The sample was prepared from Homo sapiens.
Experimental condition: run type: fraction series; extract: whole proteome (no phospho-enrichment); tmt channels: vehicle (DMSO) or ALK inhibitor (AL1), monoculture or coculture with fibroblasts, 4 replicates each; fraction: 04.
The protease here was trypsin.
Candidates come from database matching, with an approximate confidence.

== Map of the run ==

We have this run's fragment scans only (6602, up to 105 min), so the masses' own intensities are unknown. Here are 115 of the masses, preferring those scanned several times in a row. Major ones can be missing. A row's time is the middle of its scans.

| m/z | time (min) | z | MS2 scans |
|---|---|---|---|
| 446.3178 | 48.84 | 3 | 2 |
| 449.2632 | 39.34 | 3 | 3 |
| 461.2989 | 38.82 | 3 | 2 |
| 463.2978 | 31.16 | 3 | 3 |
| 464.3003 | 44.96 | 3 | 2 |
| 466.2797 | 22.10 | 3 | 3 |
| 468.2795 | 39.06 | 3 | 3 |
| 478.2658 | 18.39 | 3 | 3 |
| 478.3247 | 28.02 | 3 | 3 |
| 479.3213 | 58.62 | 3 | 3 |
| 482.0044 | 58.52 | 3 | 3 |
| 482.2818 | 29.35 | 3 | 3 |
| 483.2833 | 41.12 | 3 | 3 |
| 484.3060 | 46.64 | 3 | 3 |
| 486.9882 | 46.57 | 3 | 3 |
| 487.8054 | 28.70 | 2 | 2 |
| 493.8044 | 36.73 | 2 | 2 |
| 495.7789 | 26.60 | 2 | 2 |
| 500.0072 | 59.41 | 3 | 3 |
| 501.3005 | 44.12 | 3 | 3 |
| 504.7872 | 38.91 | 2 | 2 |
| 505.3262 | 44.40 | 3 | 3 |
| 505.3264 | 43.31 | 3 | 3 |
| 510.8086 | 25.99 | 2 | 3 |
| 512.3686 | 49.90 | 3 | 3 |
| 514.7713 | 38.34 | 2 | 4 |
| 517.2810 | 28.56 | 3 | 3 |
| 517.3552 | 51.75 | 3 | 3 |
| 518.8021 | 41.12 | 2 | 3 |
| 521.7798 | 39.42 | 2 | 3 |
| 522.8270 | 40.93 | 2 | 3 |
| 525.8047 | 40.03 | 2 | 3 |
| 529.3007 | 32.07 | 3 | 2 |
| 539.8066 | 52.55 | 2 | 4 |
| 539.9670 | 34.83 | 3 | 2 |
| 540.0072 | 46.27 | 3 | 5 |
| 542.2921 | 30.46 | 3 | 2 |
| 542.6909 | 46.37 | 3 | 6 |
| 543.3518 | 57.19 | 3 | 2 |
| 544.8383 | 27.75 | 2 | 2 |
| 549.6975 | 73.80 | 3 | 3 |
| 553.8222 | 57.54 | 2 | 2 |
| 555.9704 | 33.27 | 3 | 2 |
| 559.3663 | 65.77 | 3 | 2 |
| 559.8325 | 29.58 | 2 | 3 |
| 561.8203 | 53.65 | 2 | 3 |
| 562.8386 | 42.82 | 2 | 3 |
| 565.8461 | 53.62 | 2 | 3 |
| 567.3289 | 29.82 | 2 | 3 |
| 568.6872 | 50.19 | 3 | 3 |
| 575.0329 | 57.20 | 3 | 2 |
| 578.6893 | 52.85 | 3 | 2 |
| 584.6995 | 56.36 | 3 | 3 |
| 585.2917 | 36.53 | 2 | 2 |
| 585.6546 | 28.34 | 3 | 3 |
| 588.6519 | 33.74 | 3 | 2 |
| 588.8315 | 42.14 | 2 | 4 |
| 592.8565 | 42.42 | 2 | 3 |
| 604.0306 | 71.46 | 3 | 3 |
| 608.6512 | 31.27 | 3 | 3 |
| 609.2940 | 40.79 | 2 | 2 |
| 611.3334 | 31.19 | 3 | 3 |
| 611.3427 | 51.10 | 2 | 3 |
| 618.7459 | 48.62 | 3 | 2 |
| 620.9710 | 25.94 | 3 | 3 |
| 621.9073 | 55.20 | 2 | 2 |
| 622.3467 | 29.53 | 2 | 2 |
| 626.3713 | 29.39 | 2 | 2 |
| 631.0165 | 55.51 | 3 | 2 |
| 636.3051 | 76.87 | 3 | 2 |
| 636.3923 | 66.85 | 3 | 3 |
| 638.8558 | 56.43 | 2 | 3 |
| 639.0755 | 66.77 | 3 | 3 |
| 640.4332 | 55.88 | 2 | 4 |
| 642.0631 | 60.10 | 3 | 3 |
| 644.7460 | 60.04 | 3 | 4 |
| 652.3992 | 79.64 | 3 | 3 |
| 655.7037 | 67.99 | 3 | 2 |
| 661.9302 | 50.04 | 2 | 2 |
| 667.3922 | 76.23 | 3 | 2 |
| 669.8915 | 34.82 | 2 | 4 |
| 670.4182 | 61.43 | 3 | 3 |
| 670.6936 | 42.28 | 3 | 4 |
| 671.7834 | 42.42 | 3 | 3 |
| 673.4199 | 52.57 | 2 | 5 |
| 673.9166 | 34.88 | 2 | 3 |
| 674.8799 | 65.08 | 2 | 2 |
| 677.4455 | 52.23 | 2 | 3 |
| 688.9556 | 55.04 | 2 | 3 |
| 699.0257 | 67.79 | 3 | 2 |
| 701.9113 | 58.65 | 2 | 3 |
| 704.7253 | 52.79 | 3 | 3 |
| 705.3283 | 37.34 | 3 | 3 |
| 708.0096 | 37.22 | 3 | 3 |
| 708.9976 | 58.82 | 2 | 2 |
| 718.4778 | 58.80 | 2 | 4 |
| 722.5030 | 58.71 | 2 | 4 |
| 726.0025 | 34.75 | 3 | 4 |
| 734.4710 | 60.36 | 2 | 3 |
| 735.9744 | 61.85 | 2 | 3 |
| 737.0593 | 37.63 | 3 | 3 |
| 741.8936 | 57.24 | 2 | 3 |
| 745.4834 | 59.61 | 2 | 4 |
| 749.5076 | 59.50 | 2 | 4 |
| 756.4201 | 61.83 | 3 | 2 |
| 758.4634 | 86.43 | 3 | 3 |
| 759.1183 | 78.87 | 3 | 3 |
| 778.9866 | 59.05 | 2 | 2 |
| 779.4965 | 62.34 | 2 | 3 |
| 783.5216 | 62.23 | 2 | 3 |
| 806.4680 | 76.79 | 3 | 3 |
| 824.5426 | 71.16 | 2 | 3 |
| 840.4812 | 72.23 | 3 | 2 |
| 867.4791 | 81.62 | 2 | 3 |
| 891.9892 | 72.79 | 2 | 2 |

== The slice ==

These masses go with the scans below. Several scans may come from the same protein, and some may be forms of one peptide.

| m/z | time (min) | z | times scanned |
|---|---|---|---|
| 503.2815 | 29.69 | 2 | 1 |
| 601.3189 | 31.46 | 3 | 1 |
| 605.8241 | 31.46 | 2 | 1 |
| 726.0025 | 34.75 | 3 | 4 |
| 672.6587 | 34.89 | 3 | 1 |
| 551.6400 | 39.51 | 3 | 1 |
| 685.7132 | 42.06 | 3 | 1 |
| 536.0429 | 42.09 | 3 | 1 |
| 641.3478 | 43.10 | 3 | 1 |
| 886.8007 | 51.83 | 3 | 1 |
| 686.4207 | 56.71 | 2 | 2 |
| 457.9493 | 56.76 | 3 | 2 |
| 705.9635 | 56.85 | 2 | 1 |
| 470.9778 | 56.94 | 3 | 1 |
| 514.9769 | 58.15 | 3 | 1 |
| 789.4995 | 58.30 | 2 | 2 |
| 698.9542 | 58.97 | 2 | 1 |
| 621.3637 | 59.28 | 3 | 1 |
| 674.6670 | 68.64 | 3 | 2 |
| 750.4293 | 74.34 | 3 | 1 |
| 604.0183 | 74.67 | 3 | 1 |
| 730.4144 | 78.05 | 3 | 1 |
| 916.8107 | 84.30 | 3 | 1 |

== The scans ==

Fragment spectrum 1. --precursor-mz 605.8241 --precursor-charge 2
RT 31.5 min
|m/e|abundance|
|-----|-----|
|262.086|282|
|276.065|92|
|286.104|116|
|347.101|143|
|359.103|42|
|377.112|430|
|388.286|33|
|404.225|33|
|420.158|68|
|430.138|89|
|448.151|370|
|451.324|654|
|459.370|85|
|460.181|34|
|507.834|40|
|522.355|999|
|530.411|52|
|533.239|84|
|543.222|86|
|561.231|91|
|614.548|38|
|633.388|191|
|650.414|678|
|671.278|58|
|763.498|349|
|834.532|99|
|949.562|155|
ID: TC(+57.02)DALQAK(+304.21) (prob. 0.99)
Peak labels: 262.086 [b2+], 276.065 [int(C(+57.02)D)], 347.101 [int(C(+57.02)DA)], 359.103 [b3-H2O+], 377.112 [b3+], 430.138 [b4-H2O+], 448.151 [b4+], 451.324 [y1+], 522.355 [y2+], 533.239 [a5+], 543.222 [b5-H2O+], 561.231 [b5+], 633.388 [y3-NH3+], 650.414 [y3+], 671.278 [b6-H2O+], 763.498 [y4+], 834.532 [y5+], 949.562 [y6+]

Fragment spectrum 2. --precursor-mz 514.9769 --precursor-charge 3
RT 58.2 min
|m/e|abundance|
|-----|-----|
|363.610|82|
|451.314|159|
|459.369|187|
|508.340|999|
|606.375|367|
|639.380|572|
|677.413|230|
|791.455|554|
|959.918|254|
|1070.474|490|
ID: (+304.21)-STIANLMGK(+304.21) (prob. 0.99)
Peak labels: 451.314 [y1+], 508.340 [y2+], 606.375 [b3+], 639.380 [y3+], 677.413 [b4+], 791.455 [b5+]

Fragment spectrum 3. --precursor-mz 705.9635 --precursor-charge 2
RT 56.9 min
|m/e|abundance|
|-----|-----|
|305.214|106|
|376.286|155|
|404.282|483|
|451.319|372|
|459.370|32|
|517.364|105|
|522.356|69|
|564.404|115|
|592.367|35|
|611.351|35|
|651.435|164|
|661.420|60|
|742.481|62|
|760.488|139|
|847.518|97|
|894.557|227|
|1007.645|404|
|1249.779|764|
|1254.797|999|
ID: (+304.21)-VLGSVSLK(+304.21) (prob. 0.99)
Peak labels: 305.214 [whole tag], 376.286 [a1+], 404.282 [b1+], 451.319 [y1+], 517.364 [b2+], 564.404 [y2+], 651.435 [y3+], 661.420 [b4+], 742.481 [b5-H2O+], 760.488 [b5+], 847.518 [b6+], 894.557 [y6+], 1007.645 [y7+]

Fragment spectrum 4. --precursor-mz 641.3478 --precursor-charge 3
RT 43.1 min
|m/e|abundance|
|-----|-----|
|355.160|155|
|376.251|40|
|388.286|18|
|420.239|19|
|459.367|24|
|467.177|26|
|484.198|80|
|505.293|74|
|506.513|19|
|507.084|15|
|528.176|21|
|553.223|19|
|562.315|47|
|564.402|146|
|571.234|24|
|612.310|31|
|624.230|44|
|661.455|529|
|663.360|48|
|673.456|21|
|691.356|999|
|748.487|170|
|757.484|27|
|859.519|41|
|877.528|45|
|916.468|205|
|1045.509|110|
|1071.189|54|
ID: (+304.21)-AEGEPQEESPLK(+304.21) (prob. 0.99)
Peak labels: 355.160 [int(EPQ)], 376.251 [b1+], 505.293 [b2+], 562.315 [b3+], 564.402 [y2+], 571.234 [int(PQEES)], 661.455 [y3+], 663.360 [a4+], 691.356 [b4+], 748.487 [y4+], 859.519 [y5-H2O+], 877.528 [y5+], 916.468 [b6+], 1045.509 [b7+]

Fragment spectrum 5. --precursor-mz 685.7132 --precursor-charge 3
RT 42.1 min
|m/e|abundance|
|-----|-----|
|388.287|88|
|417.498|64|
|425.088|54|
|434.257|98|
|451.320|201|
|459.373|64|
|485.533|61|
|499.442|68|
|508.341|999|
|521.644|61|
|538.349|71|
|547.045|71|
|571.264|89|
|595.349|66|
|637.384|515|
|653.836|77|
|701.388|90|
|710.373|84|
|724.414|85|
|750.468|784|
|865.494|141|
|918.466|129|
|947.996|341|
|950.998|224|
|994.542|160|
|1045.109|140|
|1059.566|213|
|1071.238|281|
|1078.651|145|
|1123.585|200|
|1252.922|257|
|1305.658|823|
ID: (+304.21)-ERQITEEDLEGK(+304.21) (prob. 0.99)
Peak labels: 434.257 [b1+], 451.320 [y1+], 508.341 [y2+], 637.384 [y3+], 701.388 [b3-NH3+], 750.468 [y4+], 865.494 [y5+], 994.542 [y6+], 1123.585 [y7+], 1305.658 [b8+]

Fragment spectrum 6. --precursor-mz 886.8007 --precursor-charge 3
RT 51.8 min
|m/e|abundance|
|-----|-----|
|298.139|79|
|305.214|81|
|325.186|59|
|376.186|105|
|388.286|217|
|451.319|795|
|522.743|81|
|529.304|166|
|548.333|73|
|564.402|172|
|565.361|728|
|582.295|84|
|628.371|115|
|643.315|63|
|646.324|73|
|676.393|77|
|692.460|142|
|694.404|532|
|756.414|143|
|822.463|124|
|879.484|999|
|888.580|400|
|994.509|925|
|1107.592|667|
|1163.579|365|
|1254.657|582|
ID: (+304.21)-RTVEEEDQIFLDGQENK(+304.21) (prob. 0.99)
Peak labels: 305.214 [whole tag], 376.186 [int(FLD)], 451.319 [y1+], 548.333 [y2-NH3+], 565.361 [y2+], 582.295 [b7++], 646.324 [b8++], 676.393 [y3-H2O+], 694.404 [y3+], 822.463 [y4+], 879.484 [y5+], 994.509 [y6+], 1107.592 [y7+], 1163.579 [b7+], 1254.657 [y8+]

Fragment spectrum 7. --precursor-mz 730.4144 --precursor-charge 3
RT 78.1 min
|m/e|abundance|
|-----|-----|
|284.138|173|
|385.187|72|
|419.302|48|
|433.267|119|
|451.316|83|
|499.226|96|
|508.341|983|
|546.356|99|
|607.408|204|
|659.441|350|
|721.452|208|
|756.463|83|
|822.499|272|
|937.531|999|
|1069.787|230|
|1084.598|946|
ID: (+304.21)-QLLYDFPWTNVGK(+304.21) (prob. 0.99)
Peak labels: 284.138 [int(PW)], 385.187 [int(PWT)], 451.316 [y1+], 499.226 [int(PWTN)], 508.341 [y2+], 546.356 [b2+], 607.408 [y3+], 659.441 [b3+], 721.452 [y4+], 822.499 [b4+], 937.531 [b5+], 1084.598 [b6+]

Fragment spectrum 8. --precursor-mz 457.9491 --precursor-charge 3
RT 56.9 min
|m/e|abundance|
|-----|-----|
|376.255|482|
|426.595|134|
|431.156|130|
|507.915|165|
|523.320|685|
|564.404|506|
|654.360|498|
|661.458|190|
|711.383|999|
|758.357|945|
ID: (+304.21)-AFMGPLK(+304.21) (prob. 0.99)
Peak labels: 376.255 [b1+], 523.320 [b2+], 564.404 [y2+], 654.360 [b3+], 661.458 [y3+], 711.383 [b4+]

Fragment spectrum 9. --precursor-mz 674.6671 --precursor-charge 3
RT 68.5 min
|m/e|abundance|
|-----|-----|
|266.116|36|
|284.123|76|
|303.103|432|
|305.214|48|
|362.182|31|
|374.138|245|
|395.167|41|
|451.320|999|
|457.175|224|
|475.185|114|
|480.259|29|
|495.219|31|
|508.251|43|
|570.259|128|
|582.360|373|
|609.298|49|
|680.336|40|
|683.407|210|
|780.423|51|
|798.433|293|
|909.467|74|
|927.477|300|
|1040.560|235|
ID: (+42.01)-MEATLEQHLEDTMK(+304.21) (prob. 0.99)
Peak labels: 303.103 [b2+], 305.214 [whole tag], 374.138 [b3+], 395.167 [int(EQH)], 451.320 [y1+], 457.175 [b4-H2O+], 475.185 [b4+], 495.219 [int(HLED)], 508.251 [int(LEQH)], 570.259 [b5-H2O+], 582.360 [y2+], 683.407 [y3+], 780.423 [y4-H2O+], 798.433 [y4+], 909.467 [y5-H2O+], 927.477 [y5+], 1040.560 [y6+]

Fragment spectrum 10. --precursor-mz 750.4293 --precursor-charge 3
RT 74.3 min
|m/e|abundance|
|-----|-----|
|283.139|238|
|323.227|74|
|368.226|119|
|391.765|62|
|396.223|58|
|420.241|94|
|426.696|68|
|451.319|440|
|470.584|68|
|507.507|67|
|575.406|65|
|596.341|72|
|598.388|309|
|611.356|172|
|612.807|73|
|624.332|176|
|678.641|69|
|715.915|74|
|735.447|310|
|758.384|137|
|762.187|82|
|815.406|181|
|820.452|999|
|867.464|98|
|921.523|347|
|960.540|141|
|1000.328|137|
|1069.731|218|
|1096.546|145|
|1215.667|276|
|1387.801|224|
ID: (+304.21)-DGFPVPANIIWHFK(+304.21) (prob. 0.99)
Peak labels: 283.139 [int(PAN)], 368.226 [y3++], 396.223 [int(PANI)], 420.241 [b1+], 451.319 [y1+], 596.341 [a3+], 598.388 [y2+], 624.332 [b3+], 735.447 [y3+], 820.452 [b5+], 921.523 [y4+], 1215.667 [b9+]

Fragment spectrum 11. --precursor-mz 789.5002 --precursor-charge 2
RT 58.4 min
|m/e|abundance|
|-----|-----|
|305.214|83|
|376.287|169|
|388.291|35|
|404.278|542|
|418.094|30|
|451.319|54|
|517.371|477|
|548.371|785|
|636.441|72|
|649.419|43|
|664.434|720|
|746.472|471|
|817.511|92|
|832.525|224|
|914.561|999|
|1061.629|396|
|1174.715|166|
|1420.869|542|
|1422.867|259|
ID: (+304.21)-VIFPAPTPK(+304.21) (prob. 0.99)
Peak labels: 305.214 [whole tag], 376.287 [a1+], 404.278 [b1+], 451.319 [y1+], 517.371 [b2+], 548.371 [y2+], 636.441 [a3+], 649.419 [y3+], 664.434 [b3+], 746.472 [y4+], 817.511 [y5+], 832.525 [b5+], 914.561 [y6+], 1061.629 [y7+], 1174.715 [y8+]

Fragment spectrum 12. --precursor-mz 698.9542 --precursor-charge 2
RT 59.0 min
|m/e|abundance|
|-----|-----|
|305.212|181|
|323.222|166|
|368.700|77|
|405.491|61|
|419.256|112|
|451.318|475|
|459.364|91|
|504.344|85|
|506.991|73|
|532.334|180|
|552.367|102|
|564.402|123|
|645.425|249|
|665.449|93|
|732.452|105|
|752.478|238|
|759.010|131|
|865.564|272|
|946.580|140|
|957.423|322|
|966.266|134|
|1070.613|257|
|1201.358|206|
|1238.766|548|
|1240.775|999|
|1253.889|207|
ID: (+304.21)-NLISTLK(+304.21) (prob. 0.90)
Peak labels: 305.212 [whole tag], 419.256 [b1+], 451.318 [y1+], 504.344 [a2+], 532.334 [b2+], 564.402 [y2+], 645.425 [b3+], 665.449 [y3+], 732.452 [b4+], 752.478 [y4+], 865.564 [y5+], 946.580 [b6+]

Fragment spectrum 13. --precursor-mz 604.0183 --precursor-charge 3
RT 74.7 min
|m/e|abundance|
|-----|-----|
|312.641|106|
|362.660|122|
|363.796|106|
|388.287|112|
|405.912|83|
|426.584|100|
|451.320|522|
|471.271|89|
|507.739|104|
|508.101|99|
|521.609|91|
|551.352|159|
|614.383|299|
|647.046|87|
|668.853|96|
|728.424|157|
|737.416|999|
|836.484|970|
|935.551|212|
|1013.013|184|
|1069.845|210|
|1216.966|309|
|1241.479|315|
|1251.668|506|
ID: (+304.21)-LGFDVVFNYK(+304.21) (prob. 0.99)
Peak labels: 451.320 [y1+], 614.383 [y2+], 728.424 [y3+], 737.416 [b4+], 836.484 [b5+], 935.551 [b6+]

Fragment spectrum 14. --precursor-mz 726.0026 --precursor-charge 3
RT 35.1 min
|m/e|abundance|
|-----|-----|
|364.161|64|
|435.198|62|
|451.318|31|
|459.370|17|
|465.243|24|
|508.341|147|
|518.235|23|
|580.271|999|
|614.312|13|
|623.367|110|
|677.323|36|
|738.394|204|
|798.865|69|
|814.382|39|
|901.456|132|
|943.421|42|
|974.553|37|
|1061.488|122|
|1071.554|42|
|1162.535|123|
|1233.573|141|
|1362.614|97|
ID: (+304.21)-C(+57.02)DPHEATC(+57.02)YDDGK(+304.21) (prob. 0.99)
Peak labels: 364.161 [int(PHE)], 435.198 [int(PHEA)], 451.318 [y1+], 465.243 [b1+], 508.341 [y2+], 580.271 [b2+], 623.367 [y3+], 677.323 [b3+], 738.394 [y4+], 798.865 [y11++], 814.382 [b4+], 901.456 [y5+], 943.421 [b5+], 1061.488 [y6+], 1162.535 [y7+], 1233.573 [y8+], 1362.614 [y9+]

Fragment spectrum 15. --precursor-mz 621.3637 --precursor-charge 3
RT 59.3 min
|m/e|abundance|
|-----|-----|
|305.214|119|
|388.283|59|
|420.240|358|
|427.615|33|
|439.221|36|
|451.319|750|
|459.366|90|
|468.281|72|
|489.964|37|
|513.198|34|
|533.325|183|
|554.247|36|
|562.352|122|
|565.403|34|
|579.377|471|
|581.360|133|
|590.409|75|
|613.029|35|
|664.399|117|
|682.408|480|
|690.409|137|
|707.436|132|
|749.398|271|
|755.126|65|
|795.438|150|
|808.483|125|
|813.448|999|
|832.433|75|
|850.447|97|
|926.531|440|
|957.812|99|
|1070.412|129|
ID: (+304.21)-YLTMLQTQQK(+304.21) (prob. 0.99)
Peak labels: 305.214 [whole tag], 451.319 [y1+], 468.281 [b1+], 562.352 [y2-NH3+], 579.377 [y2+], 581.360 [b2+], 664.399 [b3-H2O+], 682.408 [b3+], 690.409 [y3-NH3+], 707.436 [y3+], 795.438 [b4-H2O+], 808.483 [y4+], 813.448 [b4+], 926.531 [b5+]

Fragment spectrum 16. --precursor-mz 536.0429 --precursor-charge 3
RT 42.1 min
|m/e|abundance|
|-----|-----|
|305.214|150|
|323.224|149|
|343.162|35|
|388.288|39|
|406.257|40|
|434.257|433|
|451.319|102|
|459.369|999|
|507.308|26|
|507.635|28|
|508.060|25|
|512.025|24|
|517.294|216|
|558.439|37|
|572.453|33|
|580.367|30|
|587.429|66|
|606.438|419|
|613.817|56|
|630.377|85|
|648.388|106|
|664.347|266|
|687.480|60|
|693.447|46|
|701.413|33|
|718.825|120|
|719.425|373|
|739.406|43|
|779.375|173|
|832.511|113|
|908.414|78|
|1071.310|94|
ID: none found

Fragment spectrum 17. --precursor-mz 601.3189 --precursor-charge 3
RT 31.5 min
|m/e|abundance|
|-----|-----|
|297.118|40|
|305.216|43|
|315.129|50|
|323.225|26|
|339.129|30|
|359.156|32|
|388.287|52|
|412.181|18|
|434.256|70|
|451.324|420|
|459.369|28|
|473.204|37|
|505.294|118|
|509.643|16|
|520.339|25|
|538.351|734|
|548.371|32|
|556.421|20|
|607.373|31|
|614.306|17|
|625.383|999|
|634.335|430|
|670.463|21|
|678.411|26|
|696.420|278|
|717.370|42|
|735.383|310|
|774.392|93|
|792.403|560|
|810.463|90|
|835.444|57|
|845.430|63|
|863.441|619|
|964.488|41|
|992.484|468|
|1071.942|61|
ID: (+304.21)-EAETGAENASSK(+304.21) (prob. 0.99)
Peak labels: 297.118 [int(AEN-H2O)], 305.216 [whole tag], 315.129 [int(AEN)], 359.156 [int(AETG)], 434.256 [b1+], 451.324 [y1+], 505.294 [b2+], 520.339 [y2-H2O+], 538.351 [y2+], 607.373 [y3-H2O+], 625.383 [y3+], 634.335 [b3+], 678.411 [y4-H2O+], 696.420 [y4+], 717.370 [b4-H2O+], 735.383 [b4+], 774.392 [b5-H2O+], 792.403 [b5+], 810.463 [y5+], 835.444 [a6+], 845.430 [b6-H2O+], 863.441 [b6+], 964.488 [a7+], 992.484 [b7+]

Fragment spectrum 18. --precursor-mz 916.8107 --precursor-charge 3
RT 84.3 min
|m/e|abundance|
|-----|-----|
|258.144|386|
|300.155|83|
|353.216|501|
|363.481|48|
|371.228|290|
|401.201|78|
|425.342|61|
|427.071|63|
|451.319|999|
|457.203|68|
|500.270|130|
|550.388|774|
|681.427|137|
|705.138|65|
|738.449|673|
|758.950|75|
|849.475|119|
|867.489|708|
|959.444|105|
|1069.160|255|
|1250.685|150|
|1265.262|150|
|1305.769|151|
ID: none found

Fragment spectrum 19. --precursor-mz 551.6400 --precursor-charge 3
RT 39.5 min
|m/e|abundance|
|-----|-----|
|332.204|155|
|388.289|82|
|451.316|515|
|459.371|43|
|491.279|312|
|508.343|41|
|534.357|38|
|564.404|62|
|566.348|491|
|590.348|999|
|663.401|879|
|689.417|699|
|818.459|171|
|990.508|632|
ID: (+304.21)-GEVVEGDPDK(+304.21) (prob. 0.99)
Peak labels: 332.204 [y3++], 451.316 [y1+], 491.279 [b2+], 566.348 [y2+], 590.348 [b3+], 663.401 [y3+], 689.417 [b4+], 818.459 [b5+], 990.508 [b7+]

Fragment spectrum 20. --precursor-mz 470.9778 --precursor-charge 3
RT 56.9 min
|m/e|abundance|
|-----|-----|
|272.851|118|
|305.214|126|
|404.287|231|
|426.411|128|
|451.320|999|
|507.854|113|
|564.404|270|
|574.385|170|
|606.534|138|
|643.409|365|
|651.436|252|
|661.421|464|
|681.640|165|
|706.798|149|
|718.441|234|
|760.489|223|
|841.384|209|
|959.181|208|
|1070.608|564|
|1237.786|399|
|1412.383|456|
The same neutral mass as scan 3, at another charge and at about the same time. Recurring here: scan 3's b1+, b4+, b5+, y1+, y2+ and y3+.
ID: (+304.21)-VLGSVSLK(+304.21) (prob. 0.99)
Peak labels: 305.214 [whole tag], 404.287 [b1+], 451.320 [y1+], 564.404 [y2+], 574.385 [b3+], 643.409 [b4-H2O+], 651.436 [y3+], 661.421 [b4+], 760.489 [b5+]

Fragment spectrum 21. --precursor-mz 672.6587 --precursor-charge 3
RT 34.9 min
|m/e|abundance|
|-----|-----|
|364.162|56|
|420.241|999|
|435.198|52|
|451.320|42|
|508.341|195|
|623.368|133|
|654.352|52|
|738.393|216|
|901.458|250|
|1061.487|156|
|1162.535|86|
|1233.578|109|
Compared with scan 14, the neutral mass is about 160.03 Da lighter. The peaks in common include that scan's y1+, y2+, y3+, y4+, y5+, y6+, y7+ and y8+. Moved by the same mass: scan 14's b2+ to 420.241 (b1+ here), b4+ to 654.352 (b3+ here).
ID: (+304.21)-DPHEATC(+57.02)YDDGK(+304.21) (prob. 0.99)
Peak labels: 364.162 [int(PHE)], 420.241 [b1+], 435.198 [int(PHEA)], 451.320 [y1+], 508.341 [y2+], 623.368 [y3+], 654.352 [b3+], 738.393 [y4+], 901.458 [y5+], 1061.487 [y6+], 1162.535 [y7+], 1233.578 [y8+]

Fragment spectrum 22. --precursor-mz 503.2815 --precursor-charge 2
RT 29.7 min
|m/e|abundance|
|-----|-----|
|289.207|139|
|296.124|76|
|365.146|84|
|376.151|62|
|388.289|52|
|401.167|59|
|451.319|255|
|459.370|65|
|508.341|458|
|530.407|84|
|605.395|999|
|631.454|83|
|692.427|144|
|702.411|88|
ID: (+42.01)-SSPSPGK(+304.21) (prob. 0.99)
Peak labels: 296.124 [b3-H2O+], 401.167 [b4+], 451.319 [y1+], 508.341 [y2+], 605.395 [y3+], 692.427 [y4+]

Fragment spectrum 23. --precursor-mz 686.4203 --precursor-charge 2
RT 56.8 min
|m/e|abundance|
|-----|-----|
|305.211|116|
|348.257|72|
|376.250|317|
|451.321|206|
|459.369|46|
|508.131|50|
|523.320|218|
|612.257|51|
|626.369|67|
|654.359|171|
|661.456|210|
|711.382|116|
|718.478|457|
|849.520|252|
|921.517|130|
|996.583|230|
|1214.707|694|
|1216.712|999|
Same neutral mass as scan 8, in a different charge state and at about the same time. Shared peaks include that scan's b1+, b2+, b3+, b4+ and y3+.
ID: (+304.21)-AFMGPLK(+304.21) (prob. 0.99)
Peak labels: 348.257 [a1+], 376.250 [b1+], 451.321 [y1+], 523.320 [b2+], 626.369 [a3+], 654.359 [b3+], 661.456 [y3+], 711.382 [b4+], 718.478 [y4+], 849.520 [y5+], 921.517 [b6+], 996.583 [y6+]

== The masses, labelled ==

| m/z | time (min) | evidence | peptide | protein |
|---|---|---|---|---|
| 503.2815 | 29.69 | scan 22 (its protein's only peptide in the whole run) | (+42.01)-SSPSPGK(+304.21) | UBE2H (rests on one peptide) |
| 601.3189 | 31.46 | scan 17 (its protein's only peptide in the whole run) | (+304.21)-EAETGAENASSK(+304.21) | GAK (rests on one peptide) |
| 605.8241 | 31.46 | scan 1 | TC(+57.02)DALQAK(+304.21) | NNT |
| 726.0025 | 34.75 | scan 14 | (+304.21)-C(+57.02)DPHEATC(+57.02)YDDGK(+304.21) | FN1 |
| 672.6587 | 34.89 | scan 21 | (+304.21)-DPHEATC(+57.02)YDDGK(+304.21) | FN1 |
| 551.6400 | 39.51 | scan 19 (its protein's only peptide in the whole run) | (+304.21)-GEVVEGDPDK(+304.21) | TIMM44 (rests on one peptide) |
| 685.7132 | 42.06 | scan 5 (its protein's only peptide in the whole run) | (+304.21)-ERQITEEDLEGK(+304.21) | SNRNP27 (rests on one peptide) |
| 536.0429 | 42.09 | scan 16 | unknown | - |
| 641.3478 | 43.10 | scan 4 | (+304.21)-AEGEPQEESPLK(+304.21) | BCLAF1 |
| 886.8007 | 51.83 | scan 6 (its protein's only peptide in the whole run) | (+304.21)-RTVEEEDQIFLDGQENK(+304.21) | POM121 (or a close relative) (rests on one peptide) |
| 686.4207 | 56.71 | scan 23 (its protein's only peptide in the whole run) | (+304.21)-AFMGPLK(+304.21) | RPL3 (rests on one peptide) |
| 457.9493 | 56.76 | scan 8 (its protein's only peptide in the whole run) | (+304.21)-AFMGPLK(+304.21) | RPL3 (rests on one peptide) |
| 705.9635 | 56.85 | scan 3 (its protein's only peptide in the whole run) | (+304.21)-VLGSVSLK(+304.21) | PEX3 (rests on one peptide) |
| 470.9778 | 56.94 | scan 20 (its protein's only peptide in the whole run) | (+304.21)-VLGSVSLK(+304.21) | PEX3 (rests on one peptide) |
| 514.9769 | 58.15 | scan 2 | (+304.21)-STIANLMGK(+304.21) | DST |
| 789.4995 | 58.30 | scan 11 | (+304.21)-VIFPAPTPK(+304.21) | NNT |
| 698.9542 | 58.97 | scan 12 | (+304.21)-NLISTLK(+304.21) | DST (or a close relative) |
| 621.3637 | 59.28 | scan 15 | (+304.21)-YLTMLQTQQK(+304.21) | DST |
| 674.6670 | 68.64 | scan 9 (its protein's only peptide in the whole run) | (+42.01)-MEATLEQHLEDTMK(+304.21) | LAMTOR5 (rests on one peptide) |
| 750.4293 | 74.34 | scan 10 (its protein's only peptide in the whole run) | (+304.21)-DGFPVPANIIWHFK(+304.21) | GALNT4 (rests on one peptide) |
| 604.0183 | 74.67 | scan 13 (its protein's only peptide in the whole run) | (+304.21)-LGFDVVFNYK(+304.21) | PTGR1 (rests on one peptide) |
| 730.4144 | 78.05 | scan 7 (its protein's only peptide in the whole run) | (+304.21)-QLLYDFPWTNVGK(+304.21) | FRMD6 (rests on one peptide) |
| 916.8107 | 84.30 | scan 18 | unknown | - |

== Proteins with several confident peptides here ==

- Scans 1 and 11: 2 peptides of NAD(P) transhydrogenase, mitochondrial (NNT, Q13423). These scans cover residues 434-442 and 1072-1079 of its 1086 residues.
- Scans 2, 12 and 15: 3 peptides of Dystonin (DST, Q03001). These scans cover residues 862-870, 1210-1216 and 5100-5109 of its 7570 residues. 1 of the peptides could also come from a close relative.
- Scans 14 and 21: 2 peptides of Fibronectin (FN1, P02751). These scans cover residues 2379-2391 of its 2477 residues.